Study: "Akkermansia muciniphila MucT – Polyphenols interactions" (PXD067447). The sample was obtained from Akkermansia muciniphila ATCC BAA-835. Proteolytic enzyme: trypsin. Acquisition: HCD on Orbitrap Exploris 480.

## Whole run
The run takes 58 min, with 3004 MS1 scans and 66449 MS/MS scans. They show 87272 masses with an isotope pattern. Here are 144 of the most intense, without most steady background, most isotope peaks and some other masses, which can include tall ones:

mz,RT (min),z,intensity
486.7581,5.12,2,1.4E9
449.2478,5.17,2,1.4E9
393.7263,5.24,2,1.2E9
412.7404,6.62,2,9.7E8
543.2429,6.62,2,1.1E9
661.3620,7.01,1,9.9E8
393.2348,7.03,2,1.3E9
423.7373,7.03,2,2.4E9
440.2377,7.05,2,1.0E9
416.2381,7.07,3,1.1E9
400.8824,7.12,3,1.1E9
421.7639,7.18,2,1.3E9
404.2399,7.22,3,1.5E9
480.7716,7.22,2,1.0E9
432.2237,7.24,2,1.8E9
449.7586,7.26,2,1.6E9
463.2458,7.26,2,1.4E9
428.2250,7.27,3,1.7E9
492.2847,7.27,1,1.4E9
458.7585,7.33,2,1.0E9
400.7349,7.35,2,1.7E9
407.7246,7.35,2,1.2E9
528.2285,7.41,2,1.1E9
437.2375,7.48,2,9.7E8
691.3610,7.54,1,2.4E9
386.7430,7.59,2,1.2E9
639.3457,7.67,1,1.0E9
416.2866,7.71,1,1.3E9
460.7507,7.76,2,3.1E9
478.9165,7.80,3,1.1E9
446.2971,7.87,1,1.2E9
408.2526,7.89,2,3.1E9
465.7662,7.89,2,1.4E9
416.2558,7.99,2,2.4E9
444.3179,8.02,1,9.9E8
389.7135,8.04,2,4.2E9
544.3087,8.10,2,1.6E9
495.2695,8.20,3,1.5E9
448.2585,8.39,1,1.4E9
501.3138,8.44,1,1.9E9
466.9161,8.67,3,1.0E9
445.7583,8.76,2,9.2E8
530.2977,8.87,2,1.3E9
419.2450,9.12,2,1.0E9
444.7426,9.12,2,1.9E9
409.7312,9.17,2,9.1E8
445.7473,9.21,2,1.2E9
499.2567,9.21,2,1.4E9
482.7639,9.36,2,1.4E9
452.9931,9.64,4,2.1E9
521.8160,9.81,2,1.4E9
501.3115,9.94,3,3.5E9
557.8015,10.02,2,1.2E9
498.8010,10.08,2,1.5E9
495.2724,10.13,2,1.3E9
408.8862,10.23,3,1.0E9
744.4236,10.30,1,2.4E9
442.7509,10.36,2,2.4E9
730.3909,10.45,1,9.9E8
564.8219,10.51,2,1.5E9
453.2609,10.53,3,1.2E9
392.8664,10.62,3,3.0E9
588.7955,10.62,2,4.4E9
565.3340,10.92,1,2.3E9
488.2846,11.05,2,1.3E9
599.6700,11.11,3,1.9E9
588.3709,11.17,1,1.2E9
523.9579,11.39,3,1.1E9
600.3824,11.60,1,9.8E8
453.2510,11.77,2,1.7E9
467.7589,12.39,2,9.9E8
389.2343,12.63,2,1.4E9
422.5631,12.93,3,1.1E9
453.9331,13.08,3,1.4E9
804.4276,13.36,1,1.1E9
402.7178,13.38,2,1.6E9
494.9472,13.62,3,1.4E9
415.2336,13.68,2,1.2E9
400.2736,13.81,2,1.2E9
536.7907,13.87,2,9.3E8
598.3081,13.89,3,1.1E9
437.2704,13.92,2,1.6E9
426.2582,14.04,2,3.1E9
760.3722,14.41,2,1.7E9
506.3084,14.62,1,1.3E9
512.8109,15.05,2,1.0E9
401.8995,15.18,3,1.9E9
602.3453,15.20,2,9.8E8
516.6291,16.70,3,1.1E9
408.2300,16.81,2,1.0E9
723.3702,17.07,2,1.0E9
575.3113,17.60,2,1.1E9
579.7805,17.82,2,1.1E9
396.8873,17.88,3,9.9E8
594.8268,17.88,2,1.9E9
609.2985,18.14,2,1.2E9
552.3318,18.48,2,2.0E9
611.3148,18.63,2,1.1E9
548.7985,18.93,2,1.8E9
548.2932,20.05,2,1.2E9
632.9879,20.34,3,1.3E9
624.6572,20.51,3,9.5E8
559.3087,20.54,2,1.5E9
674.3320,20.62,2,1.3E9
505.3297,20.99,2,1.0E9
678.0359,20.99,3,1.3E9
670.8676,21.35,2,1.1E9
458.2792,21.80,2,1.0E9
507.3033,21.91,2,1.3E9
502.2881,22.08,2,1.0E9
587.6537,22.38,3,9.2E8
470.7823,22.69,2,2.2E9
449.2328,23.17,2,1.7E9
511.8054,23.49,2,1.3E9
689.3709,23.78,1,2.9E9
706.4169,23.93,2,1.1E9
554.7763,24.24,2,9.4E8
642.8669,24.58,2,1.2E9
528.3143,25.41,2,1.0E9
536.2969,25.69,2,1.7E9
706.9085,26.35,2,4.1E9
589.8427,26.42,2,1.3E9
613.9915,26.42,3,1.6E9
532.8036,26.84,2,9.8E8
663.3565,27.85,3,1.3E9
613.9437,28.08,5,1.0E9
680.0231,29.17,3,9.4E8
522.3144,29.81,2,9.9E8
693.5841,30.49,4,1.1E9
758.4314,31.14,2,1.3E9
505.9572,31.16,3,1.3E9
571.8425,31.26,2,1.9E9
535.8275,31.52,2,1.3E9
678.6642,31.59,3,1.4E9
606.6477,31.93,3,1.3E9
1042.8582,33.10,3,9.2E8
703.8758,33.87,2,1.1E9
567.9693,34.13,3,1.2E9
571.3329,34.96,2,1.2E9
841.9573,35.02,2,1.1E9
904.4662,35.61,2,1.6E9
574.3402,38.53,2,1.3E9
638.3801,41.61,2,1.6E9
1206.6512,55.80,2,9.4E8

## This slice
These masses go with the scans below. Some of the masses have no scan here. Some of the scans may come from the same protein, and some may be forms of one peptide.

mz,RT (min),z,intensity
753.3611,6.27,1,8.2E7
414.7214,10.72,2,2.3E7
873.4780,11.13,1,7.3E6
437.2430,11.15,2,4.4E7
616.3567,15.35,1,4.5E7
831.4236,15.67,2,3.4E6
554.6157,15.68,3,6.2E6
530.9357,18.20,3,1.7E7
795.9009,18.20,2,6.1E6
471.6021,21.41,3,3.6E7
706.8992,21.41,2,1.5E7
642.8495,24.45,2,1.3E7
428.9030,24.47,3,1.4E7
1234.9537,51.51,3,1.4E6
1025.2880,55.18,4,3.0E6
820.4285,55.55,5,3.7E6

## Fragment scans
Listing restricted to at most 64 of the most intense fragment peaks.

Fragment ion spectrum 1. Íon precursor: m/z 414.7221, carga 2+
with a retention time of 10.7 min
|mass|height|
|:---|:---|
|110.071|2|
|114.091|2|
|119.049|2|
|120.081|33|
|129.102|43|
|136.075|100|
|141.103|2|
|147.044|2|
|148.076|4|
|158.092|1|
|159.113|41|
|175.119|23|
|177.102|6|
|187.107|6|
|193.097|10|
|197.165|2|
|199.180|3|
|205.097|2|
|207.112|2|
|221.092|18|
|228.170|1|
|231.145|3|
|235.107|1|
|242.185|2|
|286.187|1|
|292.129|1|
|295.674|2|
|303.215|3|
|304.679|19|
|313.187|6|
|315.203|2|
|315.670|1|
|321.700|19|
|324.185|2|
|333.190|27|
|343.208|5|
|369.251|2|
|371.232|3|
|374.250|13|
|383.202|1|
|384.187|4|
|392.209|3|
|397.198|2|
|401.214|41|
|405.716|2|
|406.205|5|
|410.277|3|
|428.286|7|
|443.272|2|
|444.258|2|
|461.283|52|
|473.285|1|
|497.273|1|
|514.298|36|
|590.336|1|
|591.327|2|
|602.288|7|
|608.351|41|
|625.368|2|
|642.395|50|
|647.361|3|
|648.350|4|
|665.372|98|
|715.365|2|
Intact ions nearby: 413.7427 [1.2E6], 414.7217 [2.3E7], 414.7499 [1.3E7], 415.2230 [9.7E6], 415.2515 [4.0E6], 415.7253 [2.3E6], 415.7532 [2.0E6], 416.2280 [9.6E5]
Sequence: YGFSAKR, very strong, 99%
Assignments: immonium F (120.081); immonium Y (136.075); y1-NH3 (158.092); y1 (175.119); internal GF-CO (177.102); a2 (193.097); internal GF (205.097); internal FS-CO (207.112); b2 (221.092); y4 2+ (231.145); internal FS (235.107); y2-NH3 (286.187); internal GFS (292.129); y5-H2O 2+ (295.674); y2 (303.215); y5 2+ (304.679); y6-H2O 2+ (324.185); y6 2+ (333.190); y3 (374.250); prec-H2O 2+ (405.716); prec-NH3 2+ (406.205); y4-H2O (443.272); y4-NH3 (444.258); y4 (461.283); y5-H2O (590.336); y5-NH3 (591.327); y5 (608.351); y6-H2O (647.361); y6-NH3 (648.350); y6 (665.372)
Likely also present: SVKLPER (2+), giving b2 (187.107); b3 (315.203); y3 (401.214); b4 (428.286); y4 (514.298); y5 (642.395)

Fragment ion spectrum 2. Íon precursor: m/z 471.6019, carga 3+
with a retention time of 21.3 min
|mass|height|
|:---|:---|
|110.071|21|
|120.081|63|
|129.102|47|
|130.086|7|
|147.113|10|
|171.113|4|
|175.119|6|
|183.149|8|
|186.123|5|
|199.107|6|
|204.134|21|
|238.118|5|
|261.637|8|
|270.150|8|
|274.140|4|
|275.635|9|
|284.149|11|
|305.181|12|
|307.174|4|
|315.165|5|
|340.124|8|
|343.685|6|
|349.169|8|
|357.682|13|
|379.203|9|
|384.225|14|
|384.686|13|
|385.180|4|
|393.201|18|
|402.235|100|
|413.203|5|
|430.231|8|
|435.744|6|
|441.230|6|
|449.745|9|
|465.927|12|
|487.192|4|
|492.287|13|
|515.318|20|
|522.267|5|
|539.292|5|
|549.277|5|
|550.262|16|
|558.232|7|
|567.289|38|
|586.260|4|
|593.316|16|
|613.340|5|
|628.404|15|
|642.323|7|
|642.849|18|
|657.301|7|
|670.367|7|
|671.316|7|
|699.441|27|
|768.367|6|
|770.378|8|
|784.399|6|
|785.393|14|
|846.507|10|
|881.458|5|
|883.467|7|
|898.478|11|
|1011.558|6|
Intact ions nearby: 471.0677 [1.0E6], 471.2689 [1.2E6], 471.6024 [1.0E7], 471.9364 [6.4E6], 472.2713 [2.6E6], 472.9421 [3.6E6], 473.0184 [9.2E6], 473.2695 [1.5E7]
Sequence: KVSDHFAIIPTGK, very strong, 99%
Assignments: immonium H (110.071); immonium F (120.081); y1-H2O (129.102); y1-NH3 (130.086); y1 (147.113); internal PT-CO (171.113); y2-H2O (186.123); internal PT (199.107); y2 (204.134); b5-NH3 2+ (275.635); b5 2+ (284.149); y3 (305.181); internal SDH (340.124); b6-NH3 2+ (349.169); b6 2+ (357.682); y4-H2O (384.225); b7-NH3 2+ (384.686); b7 2+ (393.201); y4 (402.235); b4-NH3 (413.203); b4 (430.231); b8-NH3 2+ (441.230); b8 2+ (449.745); prec-NH3 3+ (465.927); internal SDHF (487.192); y9 2+ (492.287); y5 (515.318); a5 (539.292); b5-H2O (549.277); b5-NH3 (550.262); b5 (567.289); y11 2+ (593.316); y6 (628.404); y12 2+ (642.849); y7 (699.441); b7-NH3 (768.367); b7 (785.393); y8 (846.507); b8-NH3 (881.458); b8 (898.478); b9 (1011.558)

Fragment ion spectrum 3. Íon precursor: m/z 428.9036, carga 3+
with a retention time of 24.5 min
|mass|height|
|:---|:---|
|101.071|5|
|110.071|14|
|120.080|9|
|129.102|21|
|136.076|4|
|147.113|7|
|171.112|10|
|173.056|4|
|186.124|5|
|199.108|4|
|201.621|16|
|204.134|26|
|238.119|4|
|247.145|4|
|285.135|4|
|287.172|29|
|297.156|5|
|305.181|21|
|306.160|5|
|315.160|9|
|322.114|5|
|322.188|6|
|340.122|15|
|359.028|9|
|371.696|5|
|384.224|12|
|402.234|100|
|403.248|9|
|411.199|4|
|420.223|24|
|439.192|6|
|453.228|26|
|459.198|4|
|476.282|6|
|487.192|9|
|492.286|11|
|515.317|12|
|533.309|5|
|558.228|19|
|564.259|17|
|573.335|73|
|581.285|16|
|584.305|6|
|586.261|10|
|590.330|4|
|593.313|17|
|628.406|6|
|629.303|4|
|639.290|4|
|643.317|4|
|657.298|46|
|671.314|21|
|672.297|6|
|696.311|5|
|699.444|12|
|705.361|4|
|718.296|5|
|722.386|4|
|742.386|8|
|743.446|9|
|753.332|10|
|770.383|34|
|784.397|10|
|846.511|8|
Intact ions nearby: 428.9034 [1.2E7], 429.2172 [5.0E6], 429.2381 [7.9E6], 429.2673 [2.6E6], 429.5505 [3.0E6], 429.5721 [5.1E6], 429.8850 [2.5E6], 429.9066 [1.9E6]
Against scan 2, this peptide measures about 128.09 Da lighter. Shared peaks include scan 2's y3, y4, y5, y6, y7, y8, y9 2+ and y11 2+. Moved by the same mass: scan 2's b5 to 439.192 (b4 here), b7 to 657.298 (b6 here), b8 to 770.383 (b7 here).
Sequence: VSDHFAIIPTGK, very strong, 99%
Assignments: immonium H (110.071); immonium F (120.080); y1-H2O (129.102); y1 (147.113); internal PT-CO (171.112); y2-H2O (186.124); internal PT (199.108); y4 2+ (201.621); y2 (204.134); internal HF (285.135); y3-H2O (287.172); y3 (305.181); internal SDH-H2O (322.114); internal SDH (340.122); y4-H2O (384.224); y4 (402.234); a4 (411.199); b4 (439.192); internal SDHF (487.192); y9 2+ (492.286); y5 (515.317); y11-H2O 2+ (584.305); b5 (586.261); y11 2+ (593.313); y6 (628.406); a6 (629.303); b6-H2O (639.290); b6 (657.298); y7 (699.444); a7 (742.386); b7 (770.383); y8 (846.511)
Likely also present: KQYLGDQFRM (3+), giving y2 (306.160); b3 (420.223); y3 (453.228); b4 (533.309); y4 (581.285); b5 (590.330); y5 (696.311); b6 (705.361); y6 (753.332)

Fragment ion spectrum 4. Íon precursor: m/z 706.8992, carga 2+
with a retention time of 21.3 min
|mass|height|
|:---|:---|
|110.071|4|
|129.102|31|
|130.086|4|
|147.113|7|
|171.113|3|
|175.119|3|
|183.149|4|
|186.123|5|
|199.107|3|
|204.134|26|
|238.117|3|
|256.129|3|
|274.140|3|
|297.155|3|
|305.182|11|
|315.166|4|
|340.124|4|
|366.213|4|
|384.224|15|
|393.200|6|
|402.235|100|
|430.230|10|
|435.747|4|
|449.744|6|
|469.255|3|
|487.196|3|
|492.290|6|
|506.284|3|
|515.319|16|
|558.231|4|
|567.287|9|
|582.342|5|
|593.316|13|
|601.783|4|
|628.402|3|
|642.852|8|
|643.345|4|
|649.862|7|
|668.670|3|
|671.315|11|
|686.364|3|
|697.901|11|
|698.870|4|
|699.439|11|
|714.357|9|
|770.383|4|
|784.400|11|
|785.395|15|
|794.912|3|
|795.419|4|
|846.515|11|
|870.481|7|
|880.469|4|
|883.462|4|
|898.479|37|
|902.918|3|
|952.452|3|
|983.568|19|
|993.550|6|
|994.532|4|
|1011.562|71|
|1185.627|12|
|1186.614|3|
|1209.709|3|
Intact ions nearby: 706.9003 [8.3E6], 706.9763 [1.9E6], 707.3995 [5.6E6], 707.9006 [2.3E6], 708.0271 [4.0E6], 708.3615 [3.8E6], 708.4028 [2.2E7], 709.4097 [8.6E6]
Same neutral mass as scan 2, in a different charge state and at about the same time. Recurring here: that scan's y4, y5, y6, y7, y8, y9 2+, y11 2+ and y12 2+.
Sequence: KVSDHFAIIPTGK, very strong, 99%
Assignments: immonium H (110.071); y1-H2O (129.102); y1-NH3 (130.086); y1 (147.113); internal PT-CO (171.113); y2-H2O (186.123); internal PT (199.107); y2 (204.134); internal PTG-H2O (238.117); internal PTG (256.129); y3 (305.182); internal SDH (340.124); y4-H2O (384.224); b7 2+ (393.200); y4 (402.235); b4 (430.230); b8 2+ (449.744); internal HFAI (469.255); internal SDHF (487.196); y9 2+ (492.290); b9 2+ (506.284); y5 (515.319); b5 (567.287); y11 2+ (593.316); y6 (628.402); y12 2+ (642.852); a6 (686.364); y7 (699.439); b6 (714.357); b7 (785.395); y8 (846.515); a8 (870.481); b8-H2O (880.469); b8 (898.479); y9 (983.568); b9-H2O (993.550); b9-NH3 (994.532); b9 (1011.562); y11 (1185.627)

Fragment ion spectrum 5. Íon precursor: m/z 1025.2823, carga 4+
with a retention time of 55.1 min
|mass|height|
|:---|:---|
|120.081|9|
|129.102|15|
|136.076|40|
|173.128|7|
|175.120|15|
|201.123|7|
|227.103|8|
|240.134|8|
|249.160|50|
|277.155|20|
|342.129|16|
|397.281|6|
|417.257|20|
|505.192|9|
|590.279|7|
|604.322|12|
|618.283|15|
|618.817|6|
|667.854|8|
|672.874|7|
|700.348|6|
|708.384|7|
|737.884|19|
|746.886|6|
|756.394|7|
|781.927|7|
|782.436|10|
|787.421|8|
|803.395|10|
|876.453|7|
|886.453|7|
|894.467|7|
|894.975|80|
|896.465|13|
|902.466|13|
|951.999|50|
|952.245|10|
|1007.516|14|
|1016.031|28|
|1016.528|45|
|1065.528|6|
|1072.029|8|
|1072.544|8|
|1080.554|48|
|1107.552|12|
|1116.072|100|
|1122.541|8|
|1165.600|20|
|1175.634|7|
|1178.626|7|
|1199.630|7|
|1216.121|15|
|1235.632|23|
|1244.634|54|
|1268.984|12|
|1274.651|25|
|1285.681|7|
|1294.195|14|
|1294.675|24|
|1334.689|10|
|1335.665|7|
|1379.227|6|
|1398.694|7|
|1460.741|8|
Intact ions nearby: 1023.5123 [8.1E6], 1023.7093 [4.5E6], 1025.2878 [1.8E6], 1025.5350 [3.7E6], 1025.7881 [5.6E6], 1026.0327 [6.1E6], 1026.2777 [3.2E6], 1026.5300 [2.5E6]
Sequence: YLPEDYLGKVYGIVGTVAEQNPEFAPFARDILDNKR, very strong, 99%
Assignments: immonium F (120.081); immonium Y (136.076); internal TV-CO (173.128); y1 (175.120); internal TV (201.123); internal PE (227.103); a2 (249.160); b2 (277.155); internal PED (342.129); y3 (417.257); internal PEDY (505.192); a5 (590.279); b5 (618.283); y11 2+ (672.874); y12 2+ (708.384); b13 2+ (756.394); y13 2+ (781.927); y13 2+ isotope (782.436); b16-NH3 2+ (876.453); y15-NH3 2+ (886.453); y15 2+ (894.975); y16 2+ (951.999); y17-NH3 2+ (1007.516); y17 2+ (1016.031); y17 2+ isotope (1016.528); y18-NH3 2+ (1072.029); y18 2+ (1080.554); y19-NH3 2+ (1107.552); y19 2+ (1116.072); y20 2+ (1165.600); b10 (1178.626); y21 2+ (1216.121); y22-H2O 2+ (1235.632); y22 2+ (1244.634); y34 3+ (1274.651); y25 2+ (1379.227); b12 (1398.694); y26 2+ (1460.741)

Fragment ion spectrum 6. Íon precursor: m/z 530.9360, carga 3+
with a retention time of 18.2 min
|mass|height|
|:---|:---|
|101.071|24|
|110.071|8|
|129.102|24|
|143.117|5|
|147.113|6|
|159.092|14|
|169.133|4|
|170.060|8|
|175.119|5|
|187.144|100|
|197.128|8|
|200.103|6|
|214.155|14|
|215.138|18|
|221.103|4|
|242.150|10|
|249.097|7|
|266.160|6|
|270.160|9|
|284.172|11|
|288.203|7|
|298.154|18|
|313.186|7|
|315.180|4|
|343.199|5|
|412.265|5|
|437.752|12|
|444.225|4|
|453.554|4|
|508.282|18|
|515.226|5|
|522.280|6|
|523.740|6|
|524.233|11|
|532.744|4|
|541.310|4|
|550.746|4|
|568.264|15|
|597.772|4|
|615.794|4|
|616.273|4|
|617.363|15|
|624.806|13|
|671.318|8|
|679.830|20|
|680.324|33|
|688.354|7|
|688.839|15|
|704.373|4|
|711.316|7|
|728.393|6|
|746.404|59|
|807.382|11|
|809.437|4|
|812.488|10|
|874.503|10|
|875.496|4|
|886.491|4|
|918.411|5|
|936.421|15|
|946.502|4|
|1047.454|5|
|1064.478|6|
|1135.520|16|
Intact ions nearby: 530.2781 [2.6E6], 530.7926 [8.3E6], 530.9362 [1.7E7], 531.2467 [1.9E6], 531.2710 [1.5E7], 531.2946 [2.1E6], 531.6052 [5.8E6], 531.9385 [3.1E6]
Sequence: TLQLAQECYEKHK, very strong, 99%
Assignments: immonium Q (101.071); immonium H (110.071); y1-H2O (129.102); y1 (147.113); a2 (187.144); b2-H2O (197.128); internal AQ (200.103); internal LQ-CO (214.155); b2 (215.138); internal LQ (242.150); y2-H2O (266.160); y2 (284.172); internal QLA (313.186); b3 (343.199); y3 (412.265); y8-H2O 2+ (523.740); y8-NH3 2+ (524.233); y8 2+ (532.744); y4 (541.310); y9 2+ (568.264); y10-H2O 2+ (615.794); y10 2+ (624.806); y11-H2O 2+ (679.830); y11-NH3 2+ (680.324); y11 2+ (688.839); y5 (704.373); y6 (807.382); y7-H2O (918.411); y7 (936.421); y8-NH3 (1047.454); y8 (1064.478); y9 (1135.520)

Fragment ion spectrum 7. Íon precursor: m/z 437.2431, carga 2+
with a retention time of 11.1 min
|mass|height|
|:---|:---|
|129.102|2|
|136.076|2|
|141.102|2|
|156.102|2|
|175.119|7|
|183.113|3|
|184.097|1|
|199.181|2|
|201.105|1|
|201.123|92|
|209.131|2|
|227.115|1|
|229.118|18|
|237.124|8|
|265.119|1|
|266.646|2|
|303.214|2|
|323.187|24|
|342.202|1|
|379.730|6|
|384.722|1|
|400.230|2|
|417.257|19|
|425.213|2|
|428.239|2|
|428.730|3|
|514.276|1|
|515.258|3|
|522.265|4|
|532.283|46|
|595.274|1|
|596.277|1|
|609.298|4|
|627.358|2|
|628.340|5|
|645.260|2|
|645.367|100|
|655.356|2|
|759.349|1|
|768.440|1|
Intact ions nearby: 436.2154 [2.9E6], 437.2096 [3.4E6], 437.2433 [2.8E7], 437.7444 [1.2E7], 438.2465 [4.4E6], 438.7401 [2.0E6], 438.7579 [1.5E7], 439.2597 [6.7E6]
Sequence: DILDNKR, very strong, 99%
Assignments: y1 (175.119); a2 (201.123); b2 (229.118); y4 2+ (266.646); y2 (303.214); y5 2+ (323.187); b3 (342.202); y6 2+ (379.730); y3-NH3 (400.230); y3 (417.257); prec-H2O 2+ (428.239); prec-NH3 2+ (428.730); y4-H2O (514.276); y4-NH3 (515.258); y4 (532.283); y5-H2O (627.358); y5-NH3 (628.340); y5 (645.367)

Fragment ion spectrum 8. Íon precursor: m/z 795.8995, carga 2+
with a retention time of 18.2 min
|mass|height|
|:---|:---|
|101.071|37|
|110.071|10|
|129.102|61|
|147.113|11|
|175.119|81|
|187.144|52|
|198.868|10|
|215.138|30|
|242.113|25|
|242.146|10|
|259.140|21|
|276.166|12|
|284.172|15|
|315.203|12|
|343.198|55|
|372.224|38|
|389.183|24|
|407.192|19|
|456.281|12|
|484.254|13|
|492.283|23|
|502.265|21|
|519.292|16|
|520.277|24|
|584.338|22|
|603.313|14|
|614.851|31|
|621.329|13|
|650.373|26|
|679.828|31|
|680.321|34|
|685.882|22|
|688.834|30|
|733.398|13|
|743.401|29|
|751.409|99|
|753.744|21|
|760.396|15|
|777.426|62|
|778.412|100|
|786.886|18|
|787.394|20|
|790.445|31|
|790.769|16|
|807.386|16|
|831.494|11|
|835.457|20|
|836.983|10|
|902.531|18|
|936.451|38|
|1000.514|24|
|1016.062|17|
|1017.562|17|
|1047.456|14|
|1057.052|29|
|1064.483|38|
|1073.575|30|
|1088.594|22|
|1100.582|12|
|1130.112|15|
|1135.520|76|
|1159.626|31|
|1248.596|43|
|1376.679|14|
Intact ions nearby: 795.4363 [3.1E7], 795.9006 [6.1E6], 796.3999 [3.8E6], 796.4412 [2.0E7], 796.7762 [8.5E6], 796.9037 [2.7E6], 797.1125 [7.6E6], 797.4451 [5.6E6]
The same neutral mass as scan 6, at another charge and at about the same time. The peaks in common include that scan's b2, b3, y1, y2, y6, y8, y9 and y11 2+.
Sequence: TLQLAQECYEKHK, very strong, 99%
Assignments: immonium Q (101.071); immonium H (110.071); y1-H2O (129.102); y1 (147.113); a2 (187.144); b2 (215.138); y2 (284.172); a3 (315.203); b3 (343.198); b4 (456.281); y11-H2O 2+ (679.828); y11-NH3 2+ (680.321); y11 2+ (688.834); prec-H2O 2+ (786.886); prec-NH3 2+ (787.394); y6 (807.386); y8-NH3 (1047.456); y8 (1064.483); y9 (1135.520); y10 (1248.596); y11 (1376.679)

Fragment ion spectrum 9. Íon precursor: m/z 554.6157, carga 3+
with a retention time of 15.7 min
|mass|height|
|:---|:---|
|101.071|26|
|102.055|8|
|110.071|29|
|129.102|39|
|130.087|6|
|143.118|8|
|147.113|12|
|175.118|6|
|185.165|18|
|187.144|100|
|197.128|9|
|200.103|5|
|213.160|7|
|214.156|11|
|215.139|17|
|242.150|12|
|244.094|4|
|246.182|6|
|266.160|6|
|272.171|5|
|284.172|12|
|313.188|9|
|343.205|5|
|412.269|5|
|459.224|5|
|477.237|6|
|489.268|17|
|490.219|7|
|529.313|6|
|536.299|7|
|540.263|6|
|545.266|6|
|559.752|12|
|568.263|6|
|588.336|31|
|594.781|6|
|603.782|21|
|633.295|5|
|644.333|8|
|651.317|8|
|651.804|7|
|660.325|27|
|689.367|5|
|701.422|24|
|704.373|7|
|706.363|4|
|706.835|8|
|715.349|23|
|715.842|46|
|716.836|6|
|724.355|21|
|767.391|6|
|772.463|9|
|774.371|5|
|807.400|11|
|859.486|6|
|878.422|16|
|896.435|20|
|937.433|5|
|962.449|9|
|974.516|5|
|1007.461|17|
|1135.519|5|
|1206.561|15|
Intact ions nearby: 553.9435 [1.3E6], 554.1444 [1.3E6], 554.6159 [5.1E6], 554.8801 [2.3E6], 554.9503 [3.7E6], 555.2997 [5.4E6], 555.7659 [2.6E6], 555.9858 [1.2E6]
Compared with scan 6, the neutral mass is about 71.04 Da heavier. Recurring here: that scan's b2, y1, y2, y3 and y5. Shifted by that mass, divided by the ion's charge: scan 6's y6 to 878.422, y7 to 1007.461, y8 to 1135.519, y8 2+ to 568.263, y9 to 1206.561.
Sequence: TLQLAQEC[Propionamide]YEKHK, strong, 90%
Assignments: immonium Q (101.071); immonium E (102.055); immonium H (110.071); y1-H2O (129.102); y1-NH3 (130.087); y1 (147.113); a2 (187.144); b2-H2O (197.128); internal AQ (200.103); internal LQ-CO (214.156); b2 (215.139); internal LQ (242.150); y2-H2O (266.160); y2 (284.172); internal QLA (313.188); y3 (412.269); y8-NH3 2+ (559.752); y8 2+ (568.263); y9-H2O 2+ (594.781); y9 2+ (603.782); y10-H2O 2+ (651.317); y10 2+ (660.325); y5 (704.373); y11-H2O 2+ (715.349); y11-NH3 2+ (715.842); y11 2+ (724.355); b7-NH3 (767.391); y6 (878.422); y7 (1007.461); y8 (1135.519); y9 (1206.561)

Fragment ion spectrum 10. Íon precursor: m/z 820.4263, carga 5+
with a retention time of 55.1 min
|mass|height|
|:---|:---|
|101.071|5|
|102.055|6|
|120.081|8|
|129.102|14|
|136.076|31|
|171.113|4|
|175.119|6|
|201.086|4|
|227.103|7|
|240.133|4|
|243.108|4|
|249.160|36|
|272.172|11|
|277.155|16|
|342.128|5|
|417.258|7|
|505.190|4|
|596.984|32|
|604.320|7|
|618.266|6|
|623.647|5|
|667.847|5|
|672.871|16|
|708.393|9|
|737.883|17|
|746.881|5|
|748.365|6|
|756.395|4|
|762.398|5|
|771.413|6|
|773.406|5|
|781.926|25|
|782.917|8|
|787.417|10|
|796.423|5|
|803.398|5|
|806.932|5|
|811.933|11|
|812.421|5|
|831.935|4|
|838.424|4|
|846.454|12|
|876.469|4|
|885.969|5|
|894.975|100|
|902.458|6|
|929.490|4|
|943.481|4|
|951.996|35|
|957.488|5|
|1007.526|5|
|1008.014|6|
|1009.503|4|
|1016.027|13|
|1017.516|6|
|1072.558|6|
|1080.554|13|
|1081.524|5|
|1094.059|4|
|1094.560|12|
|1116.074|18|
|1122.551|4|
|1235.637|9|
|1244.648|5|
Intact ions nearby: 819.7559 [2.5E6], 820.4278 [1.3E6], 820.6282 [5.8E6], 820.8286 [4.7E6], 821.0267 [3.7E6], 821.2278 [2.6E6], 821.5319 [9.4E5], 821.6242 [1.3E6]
The same neutral mass as scan 5, in a different charge state and at about the same time. Recurring here: that scan's y12 2+, y13 2+, y15 2+, y16 2+, y17 2+, y18 2+, y19 2+ and y22 2+.
Sequence: YLPEDYLGKVYGIVGTVAEQNPEFAPFARDILDNKR, strong, 90%
Assignments: immonium Q (101.071); immonium E (102.055); immonium F (120.081); immonium Y (136.076); internal LG (171.113); y1 (175.119); internal AE (201.086); internal PE (227.103); internal QN (243.108); a2 (249.160); b2 (277.155); internal PED (342.128); y3 (417.258); internal PEDY (505.190); y15 3+ (596.984); y11 2+ (672.871); y12 2+ (708.393); b13 2+ (756.395); y13-NH3 2+ (773.406); y13 2+ (781.926); y14 2+ (846.454); y15-H2O 2+ (885.969); y15 2+ (894.975); y16-NH3 2+ (943.481); y16 2+ (951.996); y17 2+ (1016.027); y18 2+ (1080.554); y19 2+ (1116.074); y22-H2O 2+ (1235.637); y22 2+ (1244.648)

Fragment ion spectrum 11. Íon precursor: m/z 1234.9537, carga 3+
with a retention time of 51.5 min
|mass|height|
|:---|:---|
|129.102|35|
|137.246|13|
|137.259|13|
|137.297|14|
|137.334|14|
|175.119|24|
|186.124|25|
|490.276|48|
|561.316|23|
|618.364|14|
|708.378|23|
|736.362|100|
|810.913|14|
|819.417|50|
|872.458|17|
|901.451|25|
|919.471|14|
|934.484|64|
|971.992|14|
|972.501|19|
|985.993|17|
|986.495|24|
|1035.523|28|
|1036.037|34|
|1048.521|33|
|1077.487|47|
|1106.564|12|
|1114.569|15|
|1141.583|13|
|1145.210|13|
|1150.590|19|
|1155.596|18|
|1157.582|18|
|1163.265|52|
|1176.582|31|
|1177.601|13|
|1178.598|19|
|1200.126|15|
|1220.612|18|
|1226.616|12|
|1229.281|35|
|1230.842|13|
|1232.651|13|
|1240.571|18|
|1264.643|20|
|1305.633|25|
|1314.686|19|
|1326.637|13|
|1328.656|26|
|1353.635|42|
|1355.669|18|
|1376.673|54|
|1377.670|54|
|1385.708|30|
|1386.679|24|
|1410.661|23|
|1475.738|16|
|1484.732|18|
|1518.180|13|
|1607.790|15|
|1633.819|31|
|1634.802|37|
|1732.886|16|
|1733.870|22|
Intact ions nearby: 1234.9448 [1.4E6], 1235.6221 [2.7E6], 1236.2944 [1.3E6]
Sequence: TDSRYLPEDYLGKVYGIVGTVAEQNPEFAPFAR, very strong, 99%
Assignments: y1 (175.119); internal GK (186.124); y4 (490.276); y5 (561.316); y6 (708.378); b6 (736.362); b14-NH3 2+ (810.913); b14 2+ (819.417); y8 (934.484); b17 2+ (985.993); b17 2+ isotope (986.495); b18 2+ (1035.523); y9 (1048.521); b9 (1077.487); b20 2+ (1114.569); b21-NH3 2+ (1155.596); y10 (1176.582); prec-NH3 3+ (1229.281); b10 (1240.571); y11 (1305.633); b11 (1353.635); y12 (1376.673); y12 isotope (1377.670); b12 (1410.661); y13 (1475.738); y15 (1633.819); y16 (1732.886)

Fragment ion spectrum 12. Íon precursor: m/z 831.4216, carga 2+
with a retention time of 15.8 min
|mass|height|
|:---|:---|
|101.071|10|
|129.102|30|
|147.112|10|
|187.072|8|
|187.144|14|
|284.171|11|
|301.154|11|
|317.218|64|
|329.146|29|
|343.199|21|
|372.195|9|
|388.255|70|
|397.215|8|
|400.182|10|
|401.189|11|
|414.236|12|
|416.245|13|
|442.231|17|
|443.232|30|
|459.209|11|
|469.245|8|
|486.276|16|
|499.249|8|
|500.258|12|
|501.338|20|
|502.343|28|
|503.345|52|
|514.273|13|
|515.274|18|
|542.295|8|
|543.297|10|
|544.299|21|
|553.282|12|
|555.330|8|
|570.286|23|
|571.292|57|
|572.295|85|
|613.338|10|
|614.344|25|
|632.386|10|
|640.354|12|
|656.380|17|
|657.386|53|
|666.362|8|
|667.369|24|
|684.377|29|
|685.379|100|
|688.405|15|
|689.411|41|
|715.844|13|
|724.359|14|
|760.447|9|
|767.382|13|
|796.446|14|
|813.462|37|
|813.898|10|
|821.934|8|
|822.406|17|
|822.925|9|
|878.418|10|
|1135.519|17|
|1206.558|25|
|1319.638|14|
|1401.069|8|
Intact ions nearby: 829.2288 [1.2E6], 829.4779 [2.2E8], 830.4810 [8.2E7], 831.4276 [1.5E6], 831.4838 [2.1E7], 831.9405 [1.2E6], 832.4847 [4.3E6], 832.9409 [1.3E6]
Sequence: TLQLAQEC[Propionamide]YEKHK, very weak, 35%; else another sequence or form, moderate, 65%
Assignments: immonium Q (101.071); y1-H2O (129.102); y1 (147.112); a2 (187.144); y2 (284.171); b3 (343.199); y11-NH3 2+ (715.844); y11 2+ (724.359); prec-H2O 2+ (822.406); y6 (878.418); y8 (1135.519); y9 (1206.558); y10 (1319.638)

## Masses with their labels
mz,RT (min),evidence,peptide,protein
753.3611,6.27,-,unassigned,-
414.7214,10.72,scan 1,YGFSAKR,DNA topoisomerase (B2UQJ6)
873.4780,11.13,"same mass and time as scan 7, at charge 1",DILDNKR,DNA topoisomerase (B2UQJ6)
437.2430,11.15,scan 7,DILDNKR,DNA topoisomerase (B2UQJ6)
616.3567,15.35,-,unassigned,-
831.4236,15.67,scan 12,TLQLAQEC[Propionamide]YEKHK (only a guess),"DNA topoisomerase (B2UQJ6), if the peptide is right"
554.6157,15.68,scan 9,TLQLAQEC[Propionamide]YEKHK,DNA topoisomerase (B2UQJ6)
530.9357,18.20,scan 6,TLQLAQECYEKHK,DNA topoisomerase (B2UQJ6)
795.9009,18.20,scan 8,TLQLAQECYEKHK,DNA topoisomerase (B2UQJ6)
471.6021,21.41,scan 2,KVSDHFAIIPTGK,DNA topoisomerase (B2UQJ6)
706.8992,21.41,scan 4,KVSDHFAIIPTGK,DNA topoisomerase (B2UQJ6)
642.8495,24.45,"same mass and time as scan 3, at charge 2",VSDHFAIIPTGK,DNA topoisomerase (B2UQJ6)
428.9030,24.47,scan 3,VSDHFAIIPTGK,DNA topoisomerase (B2UQJ6)
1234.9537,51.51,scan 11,TDSRYLPEDYLGKVYGIVGTVAEQNPEFAPFAR,DNA topoisomerase (B2UQJ6)
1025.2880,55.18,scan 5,YLPEDYLGKVYGIVGTVAEQNPEFAPFARDILDNKR,DNA topoisomerase (B2UQJ6)
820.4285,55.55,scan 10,YLPEDYLGKVYGIVGTVAEQNPEFAPFARDILDNKR,DNA topoisomerase (B2UQJ6)

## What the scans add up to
- Scans 1, 2, 3, 4, 5, 6, 7, 8, 9, 10 and 11: 7 peptides of DNA topoisomerase (Amuc_0898, B2UQJ6). These scans cover residues 308-327, 334-373 and 385-397 of its 869 residues. Scan 12 may belong here too.